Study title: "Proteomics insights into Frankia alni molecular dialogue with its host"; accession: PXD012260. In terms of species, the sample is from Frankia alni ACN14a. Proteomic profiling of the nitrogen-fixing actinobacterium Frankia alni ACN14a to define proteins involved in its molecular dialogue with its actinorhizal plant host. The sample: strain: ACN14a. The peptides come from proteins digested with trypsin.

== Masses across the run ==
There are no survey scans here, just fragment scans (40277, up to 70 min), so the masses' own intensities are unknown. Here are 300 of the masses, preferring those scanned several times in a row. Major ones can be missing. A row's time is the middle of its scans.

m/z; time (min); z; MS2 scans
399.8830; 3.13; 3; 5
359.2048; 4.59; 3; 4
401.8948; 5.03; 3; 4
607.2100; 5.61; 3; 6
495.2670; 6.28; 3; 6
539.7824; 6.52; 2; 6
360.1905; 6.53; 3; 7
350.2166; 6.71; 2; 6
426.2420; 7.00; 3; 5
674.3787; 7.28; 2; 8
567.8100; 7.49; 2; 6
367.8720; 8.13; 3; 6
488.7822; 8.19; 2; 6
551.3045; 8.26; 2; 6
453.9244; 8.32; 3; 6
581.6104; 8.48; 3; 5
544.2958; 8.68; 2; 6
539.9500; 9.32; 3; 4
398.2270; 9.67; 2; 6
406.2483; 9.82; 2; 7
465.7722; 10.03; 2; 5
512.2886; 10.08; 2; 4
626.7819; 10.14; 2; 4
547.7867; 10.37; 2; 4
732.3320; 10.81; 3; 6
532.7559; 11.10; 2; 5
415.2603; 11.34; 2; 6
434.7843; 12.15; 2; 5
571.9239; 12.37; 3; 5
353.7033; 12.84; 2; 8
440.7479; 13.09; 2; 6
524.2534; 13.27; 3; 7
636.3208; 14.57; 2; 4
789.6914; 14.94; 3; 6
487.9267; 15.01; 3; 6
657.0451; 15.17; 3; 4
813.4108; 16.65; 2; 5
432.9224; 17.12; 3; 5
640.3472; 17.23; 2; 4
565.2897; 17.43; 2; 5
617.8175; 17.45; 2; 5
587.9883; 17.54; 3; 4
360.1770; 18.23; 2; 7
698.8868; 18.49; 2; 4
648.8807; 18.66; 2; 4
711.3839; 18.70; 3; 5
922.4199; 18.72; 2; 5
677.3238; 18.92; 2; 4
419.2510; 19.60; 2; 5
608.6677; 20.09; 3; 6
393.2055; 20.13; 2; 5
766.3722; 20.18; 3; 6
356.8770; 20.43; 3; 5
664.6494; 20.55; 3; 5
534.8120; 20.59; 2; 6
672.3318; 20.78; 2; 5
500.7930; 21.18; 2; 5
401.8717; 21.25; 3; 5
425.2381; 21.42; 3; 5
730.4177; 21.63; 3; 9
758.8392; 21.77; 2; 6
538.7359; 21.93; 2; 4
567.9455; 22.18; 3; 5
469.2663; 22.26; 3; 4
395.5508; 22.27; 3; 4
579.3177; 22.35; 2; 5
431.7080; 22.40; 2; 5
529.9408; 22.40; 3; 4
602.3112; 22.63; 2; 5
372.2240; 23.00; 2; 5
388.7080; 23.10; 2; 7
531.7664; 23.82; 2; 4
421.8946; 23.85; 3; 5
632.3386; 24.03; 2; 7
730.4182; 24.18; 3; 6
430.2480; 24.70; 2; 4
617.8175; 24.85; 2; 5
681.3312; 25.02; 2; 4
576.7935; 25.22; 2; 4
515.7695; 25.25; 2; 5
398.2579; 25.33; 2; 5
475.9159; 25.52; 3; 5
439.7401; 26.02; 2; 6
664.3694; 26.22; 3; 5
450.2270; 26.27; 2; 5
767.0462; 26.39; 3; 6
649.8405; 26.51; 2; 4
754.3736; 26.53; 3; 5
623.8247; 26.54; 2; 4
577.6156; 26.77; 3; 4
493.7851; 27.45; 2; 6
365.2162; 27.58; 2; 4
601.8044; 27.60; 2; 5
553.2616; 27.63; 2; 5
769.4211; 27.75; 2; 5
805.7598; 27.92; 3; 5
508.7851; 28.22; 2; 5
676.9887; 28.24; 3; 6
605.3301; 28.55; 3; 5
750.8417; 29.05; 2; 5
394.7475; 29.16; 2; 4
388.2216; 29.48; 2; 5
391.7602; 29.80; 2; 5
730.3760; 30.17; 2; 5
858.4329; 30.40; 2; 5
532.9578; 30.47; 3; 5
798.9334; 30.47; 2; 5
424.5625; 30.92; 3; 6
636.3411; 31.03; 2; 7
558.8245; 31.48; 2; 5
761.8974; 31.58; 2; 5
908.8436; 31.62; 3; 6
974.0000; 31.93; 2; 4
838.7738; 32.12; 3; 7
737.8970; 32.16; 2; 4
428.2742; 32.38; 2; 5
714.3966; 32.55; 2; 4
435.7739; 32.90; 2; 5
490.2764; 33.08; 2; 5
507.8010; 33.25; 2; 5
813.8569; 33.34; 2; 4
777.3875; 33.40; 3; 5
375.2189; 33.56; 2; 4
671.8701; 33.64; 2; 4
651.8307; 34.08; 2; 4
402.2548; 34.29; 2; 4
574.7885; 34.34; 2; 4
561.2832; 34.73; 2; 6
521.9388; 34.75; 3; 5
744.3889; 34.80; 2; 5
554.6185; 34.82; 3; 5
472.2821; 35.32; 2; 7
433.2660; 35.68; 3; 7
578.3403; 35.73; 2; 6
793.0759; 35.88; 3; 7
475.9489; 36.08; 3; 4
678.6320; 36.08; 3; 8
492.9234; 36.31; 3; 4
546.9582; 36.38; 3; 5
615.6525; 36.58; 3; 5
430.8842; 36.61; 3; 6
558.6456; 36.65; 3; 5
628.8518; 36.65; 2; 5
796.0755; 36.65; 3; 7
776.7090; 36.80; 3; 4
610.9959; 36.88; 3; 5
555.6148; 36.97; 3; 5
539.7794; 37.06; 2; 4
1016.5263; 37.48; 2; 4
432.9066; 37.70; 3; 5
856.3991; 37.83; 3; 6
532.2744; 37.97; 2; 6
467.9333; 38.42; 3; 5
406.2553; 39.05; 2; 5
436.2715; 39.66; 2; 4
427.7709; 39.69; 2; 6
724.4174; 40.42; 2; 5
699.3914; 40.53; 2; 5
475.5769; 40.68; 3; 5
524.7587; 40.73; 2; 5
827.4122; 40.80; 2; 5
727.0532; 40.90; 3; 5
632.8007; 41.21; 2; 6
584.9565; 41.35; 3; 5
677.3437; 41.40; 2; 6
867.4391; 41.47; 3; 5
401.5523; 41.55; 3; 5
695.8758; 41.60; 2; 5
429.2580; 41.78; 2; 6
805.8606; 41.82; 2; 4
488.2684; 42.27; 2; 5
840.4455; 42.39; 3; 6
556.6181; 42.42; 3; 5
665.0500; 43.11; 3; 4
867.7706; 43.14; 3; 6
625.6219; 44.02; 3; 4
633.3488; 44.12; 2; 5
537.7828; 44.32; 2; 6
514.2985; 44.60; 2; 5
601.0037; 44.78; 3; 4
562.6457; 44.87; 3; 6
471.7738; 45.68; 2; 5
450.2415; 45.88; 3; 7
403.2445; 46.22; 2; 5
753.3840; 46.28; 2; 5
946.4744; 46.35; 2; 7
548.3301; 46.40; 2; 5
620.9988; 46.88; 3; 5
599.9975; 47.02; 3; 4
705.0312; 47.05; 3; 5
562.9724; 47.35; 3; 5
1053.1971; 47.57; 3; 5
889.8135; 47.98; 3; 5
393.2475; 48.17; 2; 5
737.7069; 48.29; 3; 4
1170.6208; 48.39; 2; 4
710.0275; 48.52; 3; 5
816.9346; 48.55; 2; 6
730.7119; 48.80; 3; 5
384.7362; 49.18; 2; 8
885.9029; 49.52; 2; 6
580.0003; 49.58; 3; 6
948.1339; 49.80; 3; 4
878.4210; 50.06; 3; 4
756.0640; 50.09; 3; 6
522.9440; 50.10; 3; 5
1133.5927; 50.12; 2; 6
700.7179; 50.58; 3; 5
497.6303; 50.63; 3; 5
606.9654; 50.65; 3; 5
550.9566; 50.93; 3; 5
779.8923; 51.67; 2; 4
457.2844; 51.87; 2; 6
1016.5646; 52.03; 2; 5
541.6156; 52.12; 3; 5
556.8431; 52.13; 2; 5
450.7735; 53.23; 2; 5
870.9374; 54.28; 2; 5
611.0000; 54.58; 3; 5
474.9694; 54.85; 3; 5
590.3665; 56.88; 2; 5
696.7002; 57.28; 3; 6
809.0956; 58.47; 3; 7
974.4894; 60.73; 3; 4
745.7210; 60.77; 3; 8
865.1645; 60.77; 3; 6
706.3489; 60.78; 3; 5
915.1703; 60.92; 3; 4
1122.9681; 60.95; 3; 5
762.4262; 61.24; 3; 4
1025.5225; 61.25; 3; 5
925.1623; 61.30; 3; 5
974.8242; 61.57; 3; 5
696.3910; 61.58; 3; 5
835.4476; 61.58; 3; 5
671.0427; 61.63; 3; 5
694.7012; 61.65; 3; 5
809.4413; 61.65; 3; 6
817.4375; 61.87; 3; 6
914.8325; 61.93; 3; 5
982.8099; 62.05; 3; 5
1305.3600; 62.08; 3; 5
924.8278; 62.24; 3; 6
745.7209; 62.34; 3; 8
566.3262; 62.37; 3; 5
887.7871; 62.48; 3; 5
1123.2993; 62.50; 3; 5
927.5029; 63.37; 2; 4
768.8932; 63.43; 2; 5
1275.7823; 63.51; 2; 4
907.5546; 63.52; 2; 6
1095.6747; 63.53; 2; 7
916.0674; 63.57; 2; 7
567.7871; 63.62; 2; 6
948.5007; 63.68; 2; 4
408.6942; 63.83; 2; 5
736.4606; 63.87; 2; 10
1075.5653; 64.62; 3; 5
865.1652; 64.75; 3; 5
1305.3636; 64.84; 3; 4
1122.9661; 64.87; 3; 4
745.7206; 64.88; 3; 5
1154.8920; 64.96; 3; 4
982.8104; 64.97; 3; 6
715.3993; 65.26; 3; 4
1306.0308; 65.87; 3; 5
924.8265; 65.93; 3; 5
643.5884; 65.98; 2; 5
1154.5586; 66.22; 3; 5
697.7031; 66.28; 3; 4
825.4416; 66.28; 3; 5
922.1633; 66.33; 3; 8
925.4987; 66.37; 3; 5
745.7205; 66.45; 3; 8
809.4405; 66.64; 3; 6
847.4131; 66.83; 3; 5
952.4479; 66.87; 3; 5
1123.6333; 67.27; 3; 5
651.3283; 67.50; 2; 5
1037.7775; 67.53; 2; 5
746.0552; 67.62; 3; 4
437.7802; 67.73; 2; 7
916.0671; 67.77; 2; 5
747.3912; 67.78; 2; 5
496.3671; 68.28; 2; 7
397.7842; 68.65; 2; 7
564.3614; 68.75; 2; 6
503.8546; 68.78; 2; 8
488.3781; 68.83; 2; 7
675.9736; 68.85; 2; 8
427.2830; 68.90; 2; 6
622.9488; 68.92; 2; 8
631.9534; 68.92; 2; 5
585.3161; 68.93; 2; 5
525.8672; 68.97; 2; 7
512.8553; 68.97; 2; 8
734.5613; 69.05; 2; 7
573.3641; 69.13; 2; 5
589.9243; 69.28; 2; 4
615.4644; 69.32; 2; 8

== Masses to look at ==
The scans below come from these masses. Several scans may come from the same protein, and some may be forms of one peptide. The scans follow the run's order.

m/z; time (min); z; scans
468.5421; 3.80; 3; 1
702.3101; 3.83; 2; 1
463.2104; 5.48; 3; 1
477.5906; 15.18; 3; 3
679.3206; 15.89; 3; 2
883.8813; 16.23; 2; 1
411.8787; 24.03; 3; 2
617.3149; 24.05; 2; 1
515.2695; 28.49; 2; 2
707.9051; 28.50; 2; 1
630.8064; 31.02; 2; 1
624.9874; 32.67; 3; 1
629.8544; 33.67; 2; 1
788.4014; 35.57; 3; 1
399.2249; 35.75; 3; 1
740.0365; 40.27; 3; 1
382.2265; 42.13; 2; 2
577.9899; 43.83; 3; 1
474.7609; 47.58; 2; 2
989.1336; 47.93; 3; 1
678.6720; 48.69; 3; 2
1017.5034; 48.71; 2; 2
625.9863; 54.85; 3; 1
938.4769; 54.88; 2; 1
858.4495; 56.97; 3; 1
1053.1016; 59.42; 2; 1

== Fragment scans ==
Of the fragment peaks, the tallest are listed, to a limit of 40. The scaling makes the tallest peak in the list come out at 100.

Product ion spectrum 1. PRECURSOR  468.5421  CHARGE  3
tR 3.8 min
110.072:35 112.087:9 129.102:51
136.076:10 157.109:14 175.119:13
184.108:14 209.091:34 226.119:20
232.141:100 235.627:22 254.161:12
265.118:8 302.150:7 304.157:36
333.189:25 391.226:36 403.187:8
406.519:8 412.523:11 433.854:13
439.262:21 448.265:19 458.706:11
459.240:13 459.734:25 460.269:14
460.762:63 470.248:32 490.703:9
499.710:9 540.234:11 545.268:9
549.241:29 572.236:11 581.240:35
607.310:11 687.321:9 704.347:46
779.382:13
Candidate sequences: {"NKYEM(+15.99)DHHTGR": 0.99}
Interpreted peaks: 175.119 is y1, 232.141 is y2, 333.189 is y3, 470.248 is y4, 235.627 is y4++, 607.310 is y5, 304.157 is y5++, 499.710 is y8++, 581.240 is y9++, 157.109 is y1-H2O, 490.703 is y8-H2O++, 549.241 is y9-CH4SO++, 572.236 is y9-H2O++, 226.119 is b2-NH3, 110.072 is immonium H, 112.087 is immonium R-NH3, 136.076 is immonium Y

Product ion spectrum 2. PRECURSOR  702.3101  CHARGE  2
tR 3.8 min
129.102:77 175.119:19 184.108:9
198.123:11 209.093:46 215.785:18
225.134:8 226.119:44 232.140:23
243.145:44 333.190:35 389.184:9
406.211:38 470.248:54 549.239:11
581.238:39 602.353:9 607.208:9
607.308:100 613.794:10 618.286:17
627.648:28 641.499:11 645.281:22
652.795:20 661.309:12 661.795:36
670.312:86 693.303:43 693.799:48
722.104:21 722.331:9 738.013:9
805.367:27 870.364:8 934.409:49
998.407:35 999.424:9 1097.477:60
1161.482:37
Same neutral mass as scan 1, in a different charge state and at about the same time. Shared peaks include scan 1's y1, y2, y3, y4, y5 and y9++.
Candidate sequences: {"NKYEM(+15.99)DHHTGR": 0.99}
Interpreted peaks: 175.119 is y1, 232.140 is y2, 333.190 is y3, 470.248 is y4, 607.308 is y5, 722.331 is y6, 998.407 is y8, 1161.482 is y9, 581.238 is y9++, 645.281 is y10++, 243.145 is b2, 406.211 is b3, 805.367 is y7-CH4SO, 934.409 is y8-CH4SO, 1097.477 is y9-CH4SO, 549.239 is y9-CH4SO++, 225.134 is b2-H2O, 226.119 is b2-NH3, 389.184 is b3-NH3, 618.286 is b5-CH4SO, 670.312 is precursor-CH4SO++, 693.303 is precursor-H2O++, 693.799 is precursor-NH3++

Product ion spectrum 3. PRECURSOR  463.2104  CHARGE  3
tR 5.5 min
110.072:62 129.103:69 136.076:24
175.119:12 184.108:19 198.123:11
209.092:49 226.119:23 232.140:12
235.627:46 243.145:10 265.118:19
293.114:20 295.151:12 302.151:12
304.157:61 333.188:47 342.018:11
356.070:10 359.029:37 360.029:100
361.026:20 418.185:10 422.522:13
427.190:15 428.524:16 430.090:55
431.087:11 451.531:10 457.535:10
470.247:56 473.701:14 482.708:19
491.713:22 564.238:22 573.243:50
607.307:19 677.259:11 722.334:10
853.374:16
Compared with scan 1, the neutral mass is about 16.00 Da lighter. The peaks in common include that scan's y1, y2, y3, y4, y4++, y5 and y5++. Moved by the same mass, divided by the ion's charge: that scan's y8++ to 491.713, y9++ to 573.243.
Candidate sequences: {"NKYEMDHHTGR": 0.99}
Interpreted peaks: 175.119 is y1, 232.140 is y2, 333.188 is y3, 470.247 is y4, 235.627 is y4++, 607.307 is y5, 304.157 is y5++, 722.334 is y6, 853.374 is y7, 427.190 is y7++, 491.713 is y8++, 573.243 is y9++, 243.145 is b2, 295.151 is y5-H2O++, 418.185 is y7-H2O++, 482.708 is y8-H2O++, 564.238 is y9-H2O++, 226.119 is b2-NH3, 457.535 is precursor-NH3+++, 265.118 is internal-YE-CO, 293.114 is internal-YE, 110.072 is immonium H, 136.076 is immonium Y

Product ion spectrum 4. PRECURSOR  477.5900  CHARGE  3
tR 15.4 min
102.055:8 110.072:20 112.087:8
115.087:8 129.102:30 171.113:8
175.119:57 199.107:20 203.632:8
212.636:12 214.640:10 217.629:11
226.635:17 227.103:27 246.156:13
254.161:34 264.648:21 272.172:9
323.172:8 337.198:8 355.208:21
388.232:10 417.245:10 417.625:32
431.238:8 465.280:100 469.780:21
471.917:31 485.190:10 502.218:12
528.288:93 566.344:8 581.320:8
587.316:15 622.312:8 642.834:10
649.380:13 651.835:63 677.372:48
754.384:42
Candidate sequences: {"RPTPPQPEPGAGAR": 0.99}
Interpreted peaks: 175.119 is y1, 246.156 is y2, 431.238 is y5, 528.288 is y6, 264.648 is y6++, 754.384 is y8, 254.161 is b2, 355.208 is b3, 226.635 is b4++, 677.372 is b6, 337.198 is b3-H2O, 217.629 is b4-H2O++, 649.380 is a6, 471.917 is precursor-NH3+++, 171.113 is internal-PT-CO, 199.107 is internal-PT, 227.103 is internal-PE, 323.172 is internal-PPQ, 102.055 is immonium E, 112.087 is immonium R-NH3

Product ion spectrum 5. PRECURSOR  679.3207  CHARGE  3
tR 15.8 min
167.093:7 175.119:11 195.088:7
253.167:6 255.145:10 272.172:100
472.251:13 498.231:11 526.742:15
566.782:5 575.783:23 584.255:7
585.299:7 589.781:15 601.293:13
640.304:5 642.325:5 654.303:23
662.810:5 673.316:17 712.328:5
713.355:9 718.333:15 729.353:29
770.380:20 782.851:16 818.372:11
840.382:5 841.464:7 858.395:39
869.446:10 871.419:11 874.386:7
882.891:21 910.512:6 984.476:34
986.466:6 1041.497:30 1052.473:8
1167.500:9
Candidate sequences: {"LRDAEGAGVDGHEQEAEPR": 0.99}
Interpreted peaks: 175.119 is y1, 272.172 is y2, 472.251 is y4, 601.293 is y5, 729.353 is y6, 858.395 is y7, 498.231 is y8++, 1052.473 is y9, 526.742 is y9++, 1167.500 is y10, 584.255 is y10++, 585.299 is b5, 642.325 is b6, 713.355 is b7, 770.380 is b8, 869.446 is b9, 984.476 is b10, 1041.497 is b11, 589.781 is b12++, 654.303 is b13++, 718.333 is b14++, 782.851 is b15++, 818.372 is b16++, 882.891 is b17++, 255.145 is y2-NH3, 712.328 is y6-NH3, 840.382 is y7-H2O, 253.167 is b2-NH3, 874.386 is b17-NH3++, 673.316 is precursor-H2O+++, 167.093 is internal-GH-CO, 195.088 is internal-GH

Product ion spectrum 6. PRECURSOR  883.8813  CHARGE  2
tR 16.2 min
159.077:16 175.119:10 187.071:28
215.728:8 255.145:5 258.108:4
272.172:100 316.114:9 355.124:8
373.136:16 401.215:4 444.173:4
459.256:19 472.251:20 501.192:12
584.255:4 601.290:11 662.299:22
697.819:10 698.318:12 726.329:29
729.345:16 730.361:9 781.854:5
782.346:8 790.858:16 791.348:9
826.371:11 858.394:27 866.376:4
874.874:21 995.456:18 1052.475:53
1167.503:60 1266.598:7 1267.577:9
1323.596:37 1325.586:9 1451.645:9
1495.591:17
Relative to scan 5, this peptide measures about 269.19 Da lighter. The peaks in common include that scan's y1, y2, y4, y5, y7, y9, y10 and y10++. Moved by the same mass: that scan's b5 to 316.114 (b3 here), b6 to 373.136 (b4 here), b7 to 444.173 (b5 here), b8 to 501.192 (b6 here).
Candidate sequences: {"DAEGAGVDGHEQEAEPR": 0.99}
Interpreted peaks: 175.119 is y1, 272.172 is y2, 401.215 is y3, 472.251 is y4, 601.290 is y5, 858.394 is y7, 995.456 is y8, 1052.475 is y9, 1167.503 is y10, 584.255 is y10++, 1323.596 is y12, 662.299 is y12++, 697.819 is y13++, 1451.645 is y14, 726.329 is y14++, 826.371 is y16++, 187.071 is b2, 316.114 is b3, 373.136 is b4, 444.173 is b5, 501.192 is b6, 1495.591 is b15, 255.145 is y2-NH3, 355.124 is b4-H2O, 159.077 is a2, 874.874 is precursor-H2O++, 258.108 is internal-EQ, 698.318 is y13++ isotope

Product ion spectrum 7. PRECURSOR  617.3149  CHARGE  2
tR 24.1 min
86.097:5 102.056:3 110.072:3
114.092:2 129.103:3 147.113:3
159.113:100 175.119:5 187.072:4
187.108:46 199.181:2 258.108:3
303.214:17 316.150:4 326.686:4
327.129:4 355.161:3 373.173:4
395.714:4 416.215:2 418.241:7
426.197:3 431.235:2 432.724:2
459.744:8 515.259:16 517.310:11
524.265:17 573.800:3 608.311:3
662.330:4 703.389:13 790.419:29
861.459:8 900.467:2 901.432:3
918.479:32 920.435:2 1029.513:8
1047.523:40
Candidate sequences: {"SVEGASWVDRK": 0.99}
Interpreted peaks: 147.113 is y1, 303.214 is y2, 418.241 is y3, 517.310 is y4, 703.389 is y5, 790.419 is y6, 395.714 is y6++, 861.459 is y7, 431.235 is y7++, 918.479 is y8, 459.744 is y8++, 1047.523 is y9, 524.265 is y9++, 573.800 is y10++, 187.108 is b2, 316.150 is b3, 373.173 is b4, 129.103 is y1-H2O, 900.467 is y8-H2O, 1029.513 is y9-H2O, 515.259 is y9-H2O++, 355.161 is b4-H2O, 426.197 is b5-H2O, 159.113 is a2, 608.311 is precursor-H2O++, 187.072 is internal-EG, 258.108 is internal-EGA, 102.056 is immonium E

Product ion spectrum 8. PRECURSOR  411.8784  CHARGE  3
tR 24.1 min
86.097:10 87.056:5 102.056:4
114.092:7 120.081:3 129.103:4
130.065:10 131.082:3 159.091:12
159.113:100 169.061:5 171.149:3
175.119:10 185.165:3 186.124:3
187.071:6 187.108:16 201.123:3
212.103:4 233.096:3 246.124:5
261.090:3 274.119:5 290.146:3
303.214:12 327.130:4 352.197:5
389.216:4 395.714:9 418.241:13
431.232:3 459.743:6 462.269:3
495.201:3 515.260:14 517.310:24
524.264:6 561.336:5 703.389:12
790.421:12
Same neutral mass as scan 7, at another charge and at about the same time. Shared peaks include scan 7's y3, y4, y5, y6, y6++, y7++, y8++ and y9++.
Candidate sequences: {"SVEGASWVDRK": 0.99}
Interpreted peaks: 303.214 is y2, 418.241 is y3, 517.310 is y4, 703.389 is y5, 352.197 is y5++, 790.421 is y6, 395.714 is y6++, 431.232 is y7++, 459.743 is y8++, 524.264 is y9++, 187.108 is b2, 129.103 is y1-H2O, 515.260 is y9-H2O++, 159.113 is a2, 169.061 is internal-EG-H2O, 187.071 is internal-EG, 246.124 is internal-SW-CO, 274.119 is internal-SW, 102.056 is immonium E, 159.091 is immonium W

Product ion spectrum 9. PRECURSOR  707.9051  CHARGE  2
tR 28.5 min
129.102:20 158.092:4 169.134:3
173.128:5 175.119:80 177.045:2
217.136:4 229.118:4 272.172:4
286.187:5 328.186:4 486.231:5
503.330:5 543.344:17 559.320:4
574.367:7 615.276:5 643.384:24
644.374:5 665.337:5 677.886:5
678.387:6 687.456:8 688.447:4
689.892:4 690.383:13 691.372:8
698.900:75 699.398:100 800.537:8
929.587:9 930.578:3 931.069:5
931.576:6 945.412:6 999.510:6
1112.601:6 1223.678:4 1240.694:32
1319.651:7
Candidate sequences: {"EAEREILASIKR": 0.99}
Interpreted peaks: 175.119 is y1, 503.330 is y4, 574.367 is y5, 687.456 is y6, 800.537 is y7, 929.587 is y8, 543.344 is y9++, 643.384 is y11++, 486.231 is b4, 615.276 is b5, 999.510 is b9, 1112.601 is b10, 1240.694 is b11, 158.092 is y1-NH3, 286.187 is y2-NH3, 1223.678 is b11-NH3, 698.900 is precursor-H2O++, 699.398 is precursor-NH3++

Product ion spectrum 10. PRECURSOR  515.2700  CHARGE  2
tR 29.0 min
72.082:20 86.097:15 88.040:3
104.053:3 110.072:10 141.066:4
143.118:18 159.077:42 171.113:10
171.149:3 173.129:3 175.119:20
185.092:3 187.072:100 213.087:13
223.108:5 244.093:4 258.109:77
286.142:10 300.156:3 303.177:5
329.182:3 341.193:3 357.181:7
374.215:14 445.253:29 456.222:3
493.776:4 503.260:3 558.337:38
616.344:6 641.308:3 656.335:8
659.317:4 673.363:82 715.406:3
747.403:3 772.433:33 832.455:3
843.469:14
Candidate sequences: {"DAAVDLAAQR": 0.99}
Interpreted peaks: 175.119 is y1, 303.177 is y2, 374.215 is y3, 445.253 is y4, 558.337 is y5, 673.363 is y6, 772.433 is y7, 843.469 is y8, 187.072 is b2, 258.109 is b3, 357.181 is b4, 88.040 is a1, 159.077 is a2, 329.182 is a4, 143.118 is internal-AV-CO, 171.113 is internal-AV, 286.142 is internal-AVD, 300.156 is internal-DLA, 72.082 is immonium V, 86.097 is immonium L/I
Apparently also in the isolation window: SYVHTAMVSLDGHK/3 at m/z 515.59, with 341.193 is y3, 456.222 is y4, 656.335 is y6, 659.317 is b6

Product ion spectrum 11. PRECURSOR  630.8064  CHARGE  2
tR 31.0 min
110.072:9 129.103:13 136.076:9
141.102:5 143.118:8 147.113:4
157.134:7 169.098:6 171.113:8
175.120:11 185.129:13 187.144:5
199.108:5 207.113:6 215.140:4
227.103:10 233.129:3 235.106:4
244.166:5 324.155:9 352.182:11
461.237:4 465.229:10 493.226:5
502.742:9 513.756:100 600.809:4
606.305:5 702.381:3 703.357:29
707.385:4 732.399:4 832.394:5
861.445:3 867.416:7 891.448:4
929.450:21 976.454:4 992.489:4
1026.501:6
Candidate sequences: {"YAPPEPAAMSAR": 0.99}
Interpreted peaks: 175.120 is y1, 606.305 is y6, 703.357 is y7, 352.182 is y7++, 832.394 is y8, 929.450 is y9, 465.229 is y9++, 1026.501 is y10, 513.756 is y10++, 235.106 is b2, 207.113 is a2, 141.102 is internal-AP-CO, 169.098 is internal-AP, 199.108 is internal-PE-CO, 227.103 is internal-PE, 324.155 is internal-PPE, 136.076 is immonium Y

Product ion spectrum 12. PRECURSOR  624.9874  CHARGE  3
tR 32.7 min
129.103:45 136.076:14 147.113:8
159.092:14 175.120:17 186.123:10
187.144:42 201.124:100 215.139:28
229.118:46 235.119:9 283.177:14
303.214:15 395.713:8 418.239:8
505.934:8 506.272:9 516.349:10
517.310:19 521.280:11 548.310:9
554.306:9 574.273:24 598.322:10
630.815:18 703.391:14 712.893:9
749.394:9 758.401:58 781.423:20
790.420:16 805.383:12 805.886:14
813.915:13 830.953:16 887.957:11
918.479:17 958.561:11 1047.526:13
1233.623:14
Against scan 7, this peptide measures about 639.33 Da heavier. Shared peaks include scan 7's y2, y3, y4, y5, y6, y6++, y8 and y9.
Candidate sequences: {"DLEPGKSVEGASWVDRK": 0.99}
Interpreted peaks: 147.113 is y1, 303.214 is y2, 418.239 is y3, 517.310 is y4, 703.391 is y5, 790.420 is y6, 395.713 is y6++, 918.479 is y8, 1047.526 is y9, 1233.623 is y11, 758.401 is y14++, 505.934 is y14+++, 229.118 is b2, 129.103 is y1-H2O, 749.394 is y14-H2O++, 813.915 is y15-H2O++, 201.124 is a2, 186.123 is internal-GK, 283.177 is internal-PGK, 598.322 is internal-PGKSVE, 159.092 is immonium W, 506.272 is y14+++ isotope

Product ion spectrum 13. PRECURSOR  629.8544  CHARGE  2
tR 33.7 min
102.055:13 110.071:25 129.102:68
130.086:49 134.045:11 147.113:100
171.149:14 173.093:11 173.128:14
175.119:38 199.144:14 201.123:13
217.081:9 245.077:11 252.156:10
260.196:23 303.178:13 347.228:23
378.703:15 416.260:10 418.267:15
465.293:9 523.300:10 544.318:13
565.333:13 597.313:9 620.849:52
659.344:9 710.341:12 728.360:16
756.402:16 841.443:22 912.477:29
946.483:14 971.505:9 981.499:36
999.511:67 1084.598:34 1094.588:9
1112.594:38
Compared with scan 9, this peptide measures about 156.10 Da lighter. Recurring here: that scan's b9 and b10. Moved by the same mass, divided by the ion's charge: scan 9's y4 to 347.228 (y3 here), y5 to 418.267 (y4 here), y9++ to 465.293 (y8++ here), y11++ to 565.333 (y10++ here).
Candidate sequences: {"EAEREILASIK": 0.99}
Interpreted peaks: 147.113 is y1, 260.196 is y2, 347.228 is y3, 418.267 is y4, 465.293 is y8++, 565.333 is y10++, 728.360 is b6, 841.443 is b7, 912.477 is b8, 999.511 is b9, 1112.594 is b10, 129.102 is y1-H2O, 130.086 is y1-NH3, 710.341 is b6-H2O, 981.499 is b9-H2O, 1094.588 is b10-H2O, 102.055 is a1, 173.093 is a2, 1084.598 is a10, 620.849 is precursor-H2O++, 173.128 is internal-SI-CO, 201.123 is internal-SI

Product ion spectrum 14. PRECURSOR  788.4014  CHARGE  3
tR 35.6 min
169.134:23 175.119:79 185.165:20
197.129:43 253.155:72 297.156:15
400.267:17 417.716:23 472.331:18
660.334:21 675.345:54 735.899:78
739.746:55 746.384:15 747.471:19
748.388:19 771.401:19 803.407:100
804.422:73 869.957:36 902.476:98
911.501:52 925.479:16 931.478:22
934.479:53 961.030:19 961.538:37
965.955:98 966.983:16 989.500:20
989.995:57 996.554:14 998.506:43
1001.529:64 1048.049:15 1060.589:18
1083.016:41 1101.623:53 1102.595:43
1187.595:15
Candidate sequences: unknown

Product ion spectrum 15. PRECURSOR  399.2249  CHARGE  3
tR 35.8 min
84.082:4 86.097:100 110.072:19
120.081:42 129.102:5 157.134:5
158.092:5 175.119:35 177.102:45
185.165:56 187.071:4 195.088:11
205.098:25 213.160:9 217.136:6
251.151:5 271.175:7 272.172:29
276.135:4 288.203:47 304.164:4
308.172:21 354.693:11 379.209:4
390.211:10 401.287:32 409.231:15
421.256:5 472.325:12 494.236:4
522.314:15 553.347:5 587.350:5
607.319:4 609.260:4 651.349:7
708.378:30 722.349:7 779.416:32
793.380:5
Candidate sequences: {"LVGFAGELHPR": 0.99}
Interpreted peaks: 175.119 is y1, 272.172 is y2, 409.231 is y3, 522.314 is y4, 708.378 is y6, 354.693 is y6++, 779.416 is y7, 390.211 is y7++, 213.160 is b2, 158.092 is y1-NH3, 185.165 is a2, 177.102 is internal-GF-CO, 187.071 is internal-GE, 205.098 is internal-GF, 251.151 is internal-LH, 276.135 is internal-GFA, 304.164 is internal-VGF, 86.097 is immonium L/I, 110.072 is immonium H, 120.081 is immonium F
Apparently also in the isolation window: LGHLADDAILR/3 at m/z 398.56, with 288.203 is y2, 308.172 is b3, 401.287 is y3, 421.256 is b4, 472.325 is y4, 587.350 is y5, 607.319 is b6, 722.349 is b7, 793.380 is b8

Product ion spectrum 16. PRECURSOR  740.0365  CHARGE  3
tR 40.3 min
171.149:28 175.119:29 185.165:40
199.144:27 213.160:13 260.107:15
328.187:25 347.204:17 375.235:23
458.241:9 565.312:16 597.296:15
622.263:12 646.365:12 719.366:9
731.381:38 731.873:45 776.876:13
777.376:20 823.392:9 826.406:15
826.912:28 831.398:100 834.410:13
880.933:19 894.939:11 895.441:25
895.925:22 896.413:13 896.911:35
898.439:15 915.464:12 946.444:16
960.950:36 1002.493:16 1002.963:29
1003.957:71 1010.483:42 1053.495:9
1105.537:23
Candidate sequences: {"VVVC(+57.02)VPTYNERDNLPDTAR": 0.90}
Interpreted peaks: 175.119 is y1, 347.204 is y3, 831.398 is y14++, 880.933 is y15++, 960.950 is y16++, 1010.483 is y17++, 199.144 is b2, 458.241 is b4, 171.149 is a2

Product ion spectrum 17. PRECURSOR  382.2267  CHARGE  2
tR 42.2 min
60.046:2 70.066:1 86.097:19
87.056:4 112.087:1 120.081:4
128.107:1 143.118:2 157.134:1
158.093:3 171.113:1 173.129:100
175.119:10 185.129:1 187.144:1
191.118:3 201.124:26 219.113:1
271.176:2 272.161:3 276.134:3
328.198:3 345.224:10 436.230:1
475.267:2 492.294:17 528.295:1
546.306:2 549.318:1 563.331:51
Candidate sequences: {"SLAFGLR": 0.99}
Interpreted peaks: 175.119 is y1, 345.224 is y3, 492.294 is y4, 563.331 is y5, 201.124 is b2, 272.161 is b3, 158.093 is y1-NH3, 271.176 is y2-NH3, 328.198 is y3-NH3, 475.267 is y4-NH3, 546.306 is y5-NH3, 60.046 is a1, 173.129 is a2, 143.118 is internal-GL-CO, 157.134 is internal-LA-CO, 171.113 is internal-GL, 185.129 is internal-LA, 191.118 is internal-AF-CO, 219.113 is internal-AF, 276.134 is internal-AFG, 86.097 is immonium L/I, 112.087 is immonium R-NH3, 120.081 is immonium F

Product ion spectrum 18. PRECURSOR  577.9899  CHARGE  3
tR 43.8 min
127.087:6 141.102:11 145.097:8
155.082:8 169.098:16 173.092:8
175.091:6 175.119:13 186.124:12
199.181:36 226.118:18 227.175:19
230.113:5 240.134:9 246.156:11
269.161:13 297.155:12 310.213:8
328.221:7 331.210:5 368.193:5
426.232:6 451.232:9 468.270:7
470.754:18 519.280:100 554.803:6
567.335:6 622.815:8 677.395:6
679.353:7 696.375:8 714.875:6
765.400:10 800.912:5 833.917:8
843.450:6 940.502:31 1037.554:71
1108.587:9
Candidate sequences: {"LLTAGPAAPPFEVHGVR": 0.99}
Interpreted peaks: 175.119 is y1, 331.210 is y3, 468.270 is y4, 567.335 is y5, 696.375 is y6, 843.450 is y7, 940.502 is y8, 470.754 is y8++, 1037.554 is y9, 519.280 is y9++, 1108.587 is y10, 554.803 is y10++, 227.175 is b2, 328.221 is b3, 679.353 is y6-NH3, 310.213 is b3-H2O, 677.395 is b8-H2O, 199.181 is a2, 127.087 is internal-GP-CO, 141.102 is internal-PA-CO, 145.097 is internal-TA-CO, 155.082 is internal-GP, 169.098 is internal-PA, 173.092 is internal-TA, 226.118 is internal-AGP, 230.113 is internal-TAG, 240.134 is internal-PAA, 297.155 is internal-AGPA

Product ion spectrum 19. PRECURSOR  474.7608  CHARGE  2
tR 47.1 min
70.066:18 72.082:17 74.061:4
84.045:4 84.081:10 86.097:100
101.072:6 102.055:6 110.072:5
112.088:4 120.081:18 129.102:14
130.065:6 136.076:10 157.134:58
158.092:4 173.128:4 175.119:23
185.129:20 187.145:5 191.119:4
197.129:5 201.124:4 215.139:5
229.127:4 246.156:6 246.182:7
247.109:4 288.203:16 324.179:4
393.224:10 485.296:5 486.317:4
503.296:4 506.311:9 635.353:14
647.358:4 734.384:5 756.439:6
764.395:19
Candidate sequences: {"ITSPFDLR": 0.99}
Interpreted peaks: 175.119 is y1, 288.203 is y2, 647.358 is y5, 324.179 is y5++, 734.384 is y6, 215.139 is b2, 158.092 is y1-NH3, 197.129 is b2-H2O, 187.145 is a2, 70.066 is immonium P, 74.061 is immonium T, 86.097 is immonium L/I, 112.088 is immonium R-NH3, 120.081 is immonium F

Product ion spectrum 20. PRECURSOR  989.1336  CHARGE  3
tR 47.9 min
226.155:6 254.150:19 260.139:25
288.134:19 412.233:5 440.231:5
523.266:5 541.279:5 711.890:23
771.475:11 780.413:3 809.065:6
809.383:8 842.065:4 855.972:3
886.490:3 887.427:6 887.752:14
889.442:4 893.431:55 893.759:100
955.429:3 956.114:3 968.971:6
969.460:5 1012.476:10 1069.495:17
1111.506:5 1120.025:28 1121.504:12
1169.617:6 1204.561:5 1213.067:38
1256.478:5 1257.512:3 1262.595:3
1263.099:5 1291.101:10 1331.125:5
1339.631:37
Candidate sequences: {"TWPGVWTNSC(+57.02)C(+57.02)GHPRPGEDIALAVER": 0.99}
Interpreted peaks: 771.475 is y7, 886.490 is y8, 1169.617 is y11, 711.890 is y13++, 780.413 is y14++, 968.971 is y17++, 1012.476 is y18++, 1069.495 is y19++, 1120.025 is y20++, 1213.067 is y21++, 1262.595 is y22++, 1291.101 is y23++, 1339.631 is y24++, 288.134 is b2, 541.279 is b5, 1111.506 is y20-NH3++, 1204.561 is y21-NH3++, 1331.125 is y24-NH3++, 523.266 is b5-H2O, 260.139 is a2, 254.150 is internal-PGV, 440.231 is internal-WPGV, 1263.099 is y22++ isotope

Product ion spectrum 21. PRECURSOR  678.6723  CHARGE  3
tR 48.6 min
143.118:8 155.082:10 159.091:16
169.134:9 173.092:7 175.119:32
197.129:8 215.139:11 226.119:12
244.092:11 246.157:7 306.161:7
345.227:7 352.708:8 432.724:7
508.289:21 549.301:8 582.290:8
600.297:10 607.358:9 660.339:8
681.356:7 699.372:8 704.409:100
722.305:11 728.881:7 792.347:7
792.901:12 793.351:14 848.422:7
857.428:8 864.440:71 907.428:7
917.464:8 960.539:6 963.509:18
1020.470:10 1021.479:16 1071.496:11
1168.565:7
Candidate sequences: {"ATAADGLVENEVC(+57.02)PVYVAR": 0.99}
Interpreted peaks: 175.119 is y1, 246.157 is y2, 345.227 is y3, 508.289 is y4, 607.358 is y5, 704.409 is y6, 352.708 is y6++, 864.440 is y7, 432.724 is y7++, 963.509 is y8, 173.092 is b2, 600.297 is b7, 699.372 is b8, 1071.496 is b11, 155.082 is b2-H2O, 226.119 is b3-H2O, 582.290 is b7-H2O, 681.356 is b8-H2O, 169.134 is internal-PV-CO, 197.129 is internal-PV, 244.092 is internal-EN

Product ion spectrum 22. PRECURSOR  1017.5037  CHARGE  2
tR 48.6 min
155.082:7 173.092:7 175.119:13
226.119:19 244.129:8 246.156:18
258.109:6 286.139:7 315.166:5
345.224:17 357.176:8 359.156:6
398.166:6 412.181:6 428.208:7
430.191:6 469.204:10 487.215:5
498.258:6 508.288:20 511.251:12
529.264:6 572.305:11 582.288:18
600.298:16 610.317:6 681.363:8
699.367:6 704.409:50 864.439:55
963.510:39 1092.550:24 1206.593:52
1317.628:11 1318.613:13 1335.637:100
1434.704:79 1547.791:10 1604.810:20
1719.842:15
The same neutral mass as scan 21, in a different charge state and at about the same time. Recurring here: that scan's b8, y1, y2, y3, y4, y6, y7 and y8.
Candidate sequences: {"ATAADGLVENEVC(+57.02)PVYVAR": 0.99}
Interpreted peaks: 175.119 is y1, 246.156 is y2, 345.224 is y3, 508.288 is y4, 704.409 is y6, 864.439 is y7, 963.510 is y8, 1092.550 is y9, 1206.593 is y10, 1335.637 is y11, 1434.704 is y12, 1547.791 is y13, 1604.810 is y14, 1719.842 is y15, 173.092 is b2, 244.129 is b3, 315.166 is b4, 430.191 is b5, 487.215 is b6, 600.298 is b7, 699.367 is b8, 1317.628 is y11-H2O, 1318.613 is y11-NH3, 155.082 is b2-H2O, 226.119 is b3-H2O, 412.181 is b5-H2O, 469.204 is b6-H2O, 582.288 is b7-H2O, 681.363 is b8-H2O, 572.305 is a7, 258.109 is internal-AAD, 286.139 is internal-DGL, 357.176 is internal-ADGL, 359.156 is internal-TAAD

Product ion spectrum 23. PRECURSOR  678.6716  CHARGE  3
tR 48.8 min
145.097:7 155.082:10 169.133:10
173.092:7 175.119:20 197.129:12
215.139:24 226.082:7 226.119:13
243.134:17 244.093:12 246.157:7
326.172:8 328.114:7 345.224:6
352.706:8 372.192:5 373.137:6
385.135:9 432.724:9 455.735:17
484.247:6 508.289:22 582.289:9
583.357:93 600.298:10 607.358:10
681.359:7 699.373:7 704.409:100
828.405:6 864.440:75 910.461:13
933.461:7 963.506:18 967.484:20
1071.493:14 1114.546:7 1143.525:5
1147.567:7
Same neutral mass as scan 22, at another charge and at about the same time. The peaks in common include that scan's b8, y1, y2, y3, y4, y6, y7 and y8.
Candidate sequences: {"ATAADGLVENEVC(+57.02)PVYVAR": 0.99}
Interpreted peaks: 175.119 is y1, 246.157 is y2, 345.224 is y3, 508.289 is y4, 607.358 is y5, 704.409 is y6, 352.706 is y6++, 864.440 is y7, 432.724 is y7++, 963.506 is y8, 173.092 is b2, 600.298 is b7, 699.373 is b8, 828.405 is b9, 1071.493 is b11, 155.082 is b2-H2O, 226.119 is b3-H2O, 582.289 is b7-H2O, 681.359 is b8-H2O, 145.097 is a2, 169.133 is internal-PV-CO, 197.129 is internal-PV, 226.082 is internal-EN-H2O, 244.093 is internal-EN, 373.137 is internal-ENE

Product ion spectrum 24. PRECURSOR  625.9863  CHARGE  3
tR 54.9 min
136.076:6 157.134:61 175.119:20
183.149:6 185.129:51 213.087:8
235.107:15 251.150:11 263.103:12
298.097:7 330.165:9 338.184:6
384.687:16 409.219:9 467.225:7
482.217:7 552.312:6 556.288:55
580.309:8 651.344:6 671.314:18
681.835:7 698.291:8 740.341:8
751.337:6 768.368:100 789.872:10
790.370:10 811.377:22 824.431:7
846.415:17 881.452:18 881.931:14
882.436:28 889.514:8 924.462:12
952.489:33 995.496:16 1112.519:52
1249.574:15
Candidate sequences: {"LALTDLHC(+57.02)ALPDFAYR": 0.99}
Interpreted peaks: 175.119 is y1, 338.184 is y2, 409.219 is y3, 556.288 is y4, 671.314 is y5, 768.368 is y6, 384.687 is y6++, 881.452 is y7, 952.489 is y8, 1112.519 is y9, 1249.574 is y10, 681.835 is y11++, 789.872 is y13++, 846.415 is y14++, 881.931 is y15++, 185.129 is b2, 924.462 is b8, 995.496 is b9, 751.337 is y6-NH3, 157.134 is a2, 213.087 is internal-PD, 235.107 is internal-AY, 251.150 is internal-LH, 263.103 is internal-DF, 298.097 is internal-HC(+57.02), 330.165 is internal-LTD, 467.225 is internal-TDLH, 482.217 is internal-LHC(+57.02)A, 136.076 is immonium Y, 790.370 is y13++ isotope, 882.436 is y15++ isotope

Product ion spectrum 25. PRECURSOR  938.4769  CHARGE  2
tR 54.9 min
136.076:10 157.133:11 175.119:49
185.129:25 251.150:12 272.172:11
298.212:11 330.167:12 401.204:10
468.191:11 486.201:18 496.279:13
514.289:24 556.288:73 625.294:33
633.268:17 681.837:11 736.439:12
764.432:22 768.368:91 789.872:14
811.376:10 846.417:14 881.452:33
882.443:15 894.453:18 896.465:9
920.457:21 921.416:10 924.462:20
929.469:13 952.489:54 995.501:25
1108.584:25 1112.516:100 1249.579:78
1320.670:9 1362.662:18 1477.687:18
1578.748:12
Same neutral mass as scan 24, in a different charge state and at about the same time. The peaks in common include scan 24's y6, y7, y8, y9, y10, y11++, y13++ and y14++.
Candidate sequences: {"LALTDLHC(+57.02)ALPDFAYR": 0.99}
Interpreted peaks: 175.119 is y1, 556.288 is y4, 768.368 is y6, 881.452 is y7, 952.489 is y8, 1112.516 is y9, 1249.579 is y10, 625.294 is y10++, 1362.662 is y11, 681.837 is y11++, 1477.687 is y12, 1578.748 is y13, 789.872 is y13++, 846.417 is y14++, 185.129 is b2, 298.212 is b3, 514.289 is b5, 764.432 is b7, 924.462 is b8, 995.501 is b9, 1108.584 is b10, 1320.670 is b12, 496.279 is b5-H2O, 157.133 is a2, 736.439 is a7, 896.465 is a8, 929.469 is precursor-H2O++, 251.150 is internal-LH, 330.167 is internal-LTD, 401.204 is internal-ALTD, 136.076 is immonium Y

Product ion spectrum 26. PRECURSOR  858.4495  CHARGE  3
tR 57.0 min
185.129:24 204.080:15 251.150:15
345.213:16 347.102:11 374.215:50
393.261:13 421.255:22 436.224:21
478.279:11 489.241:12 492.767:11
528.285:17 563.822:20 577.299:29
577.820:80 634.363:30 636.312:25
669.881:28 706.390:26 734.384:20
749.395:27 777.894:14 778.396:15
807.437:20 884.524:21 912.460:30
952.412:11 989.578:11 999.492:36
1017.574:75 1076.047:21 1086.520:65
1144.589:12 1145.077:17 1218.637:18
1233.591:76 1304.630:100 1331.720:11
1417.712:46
Candidate sequences: {"LAVHGLDTPLHLAFSSYLFDAAGR isolated at M+2": 0.99}
Interpreted peaks: 374.215 is y4, 489.241 is y5, 636.312 is y6, 749.395 is y7, 912.460 is y8, 999.492 is y9, 1086.520 is y10, 1233.591 is y11, 1304.630 is y12, 1417.712 is y13, 777.894 is y14++, 1076.047 is y20++, 185.129 is b2, 421.255 is b4, 478.279 is b5, 706.390 is b7, 807.437 is b8, 1017.574 is b10, 577.820 is b11++, 634.363 is b12++, 669.881 is b13++, 393.261 is a4, 989.578 is a10, 251.150 is internal-LH, 778.396 is y14++ isotope

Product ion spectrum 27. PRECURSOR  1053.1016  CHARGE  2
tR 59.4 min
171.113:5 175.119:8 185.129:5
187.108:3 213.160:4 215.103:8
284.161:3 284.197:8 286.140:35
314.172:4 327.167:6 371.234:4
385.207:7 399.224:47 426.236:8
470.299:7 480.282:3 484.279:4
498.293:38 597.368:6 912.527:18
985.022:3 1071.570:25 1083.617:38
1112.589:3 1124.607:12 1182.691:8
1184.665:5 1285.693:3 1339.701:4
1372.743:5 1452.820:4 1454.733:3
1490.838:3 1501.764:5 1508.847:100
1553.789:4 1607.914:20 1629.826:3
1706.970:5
Candidate sequences: {"DVALVVPTQVPVAEVTQALR": 0.90}
Interpreted peaks: 175.119 is y1, 1083.617 is y10, 1182.691 is y11, 1508.847 is y14, 1607.914 is y15, 1706.970 is y16, 215.103 is b2, 286.140 is b3, 399.224 is b4, 498.293 is b5, 597.368 is b6, 1490.838 is y14-H2O, 480.282 is b5-H2O, 187.108 is a2, 470.299 is a5, 171.113 is internal-VA, 185.129 is internal-AL, 213.160 is internal-LV, 284.197 is internal-VAL, 327.167 is internal-PTQ, 426.236 is internal-VPTQ
Apparently also in the isolation window: FSLEGAESTIPTLDEVLER/2 at m/z 1053.53, with 1071.570 is y9, 1285.693 is y11, 1372.743 is y12, 1629.826 is y15

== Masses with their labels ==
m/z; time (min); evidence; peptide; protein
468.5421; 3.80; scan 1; NKYEM(+15.99)DHHTGR; ppa
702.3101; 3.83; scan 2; NKYEM(+15.99)DHHTGR; ppa
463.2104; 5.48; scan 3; NKYEMDHHTGR; ppa
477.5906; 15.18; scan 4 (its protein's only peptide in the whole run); RPTPPQPEPGAGAR; Zinc permease (Q0RTI2) (rests on one peptide)
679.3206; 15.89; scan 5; LRDAEGAGVDGHEQEAEPR; ppa
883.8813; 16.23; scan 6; DAEGAGVDGHEQEAEPR; ppa
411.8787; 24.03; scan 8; SVEGASWVDRK; ppa
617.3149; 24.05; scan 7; SVEGASWVDRK; ppa
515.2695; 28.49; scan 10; DAAVDLAAQR; pheT
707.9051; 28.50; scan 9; EAEREILASIKR; ppa
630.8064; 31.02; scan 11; YAPPEPAAMSAR; Uncharacterized protein (Q0RCY5)
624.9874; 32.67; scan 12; DLEPGKSVEGASWVDRK; ppa
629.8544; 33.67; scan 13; EAEREILASIK; ppa
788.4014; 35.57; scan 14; no label; -
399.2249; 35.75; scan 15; LVGFAGELHPR; pheT
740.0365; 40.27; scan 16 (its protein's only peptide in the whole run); VVVC(+57.02)VPTYNERDNLPDTAR; Glycosyl transferase (Partial) (Q0RJ99) (rests on one peptide)
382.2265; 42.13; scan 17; SLAFGLR; pheT
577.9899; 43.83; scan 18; LLTAGPAAPPFEVHGVR; Uncharacterized protein (Q0RCY5)
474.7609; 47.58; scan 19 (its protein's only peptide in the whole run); ITSPFDLR; Uncharacterized protein (Q0REB4) (rests on one peptide)
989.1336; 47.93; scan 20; TWPGVWTNSC(+57.02)C(+57.02)GHPRPGEDIALAVER; idi
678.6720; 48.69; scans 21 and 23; ATAADGLVENEVC(+57.02)PVYVAR; idi
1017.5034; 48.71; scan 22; ATAADGLVENEVC(+57.02)PVYVAR; idi
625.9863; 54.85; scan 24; LALTDLHC(+57.02)ALPDFAYR; idi
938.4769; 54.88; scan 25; LALTDLHC(+57.02)ALPDFAYR; idi
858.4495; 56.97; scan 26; LAVHGLDTPLHLAFSSYLFDAAGR isolated at M+2; idi
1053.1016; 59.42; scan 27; DVALVVPTQVPVAEVTQALR; pheT

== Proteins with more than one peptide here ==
- Scans 1, 2, 3, 5, 6, 7, 8, 9, 12 and 13: 7 peptides of Inorganic pyrophosphatase (ppa, Q0RBH9). These scans cover residues 24-34 and 137-184 of its 186 residues.
- Scans 10, 15, 17 and 27: 4 peptides of Phenylalanine--tRNA ligase beta subunit (pheT, Q0RFA4). These scans cover residues 730-740, 785-804, 831-837 and 855-864 of its 871 residues.
- Scans 11 and 18: 2 peptides of Uncharacterized protein (FRAAL6065, Q0RCY5). These scans cover residues 65-81 and 182-193 of its 246 residues.
- Scans 20, 21, 22, 23, 24, 25 and 26: 4 peptides of Isopentenyl-diphosphate Delta-isomerase (idi, Q0RBQ7). These scans cover residues 32-55, 67-92 and 100-134 of its 194 residues.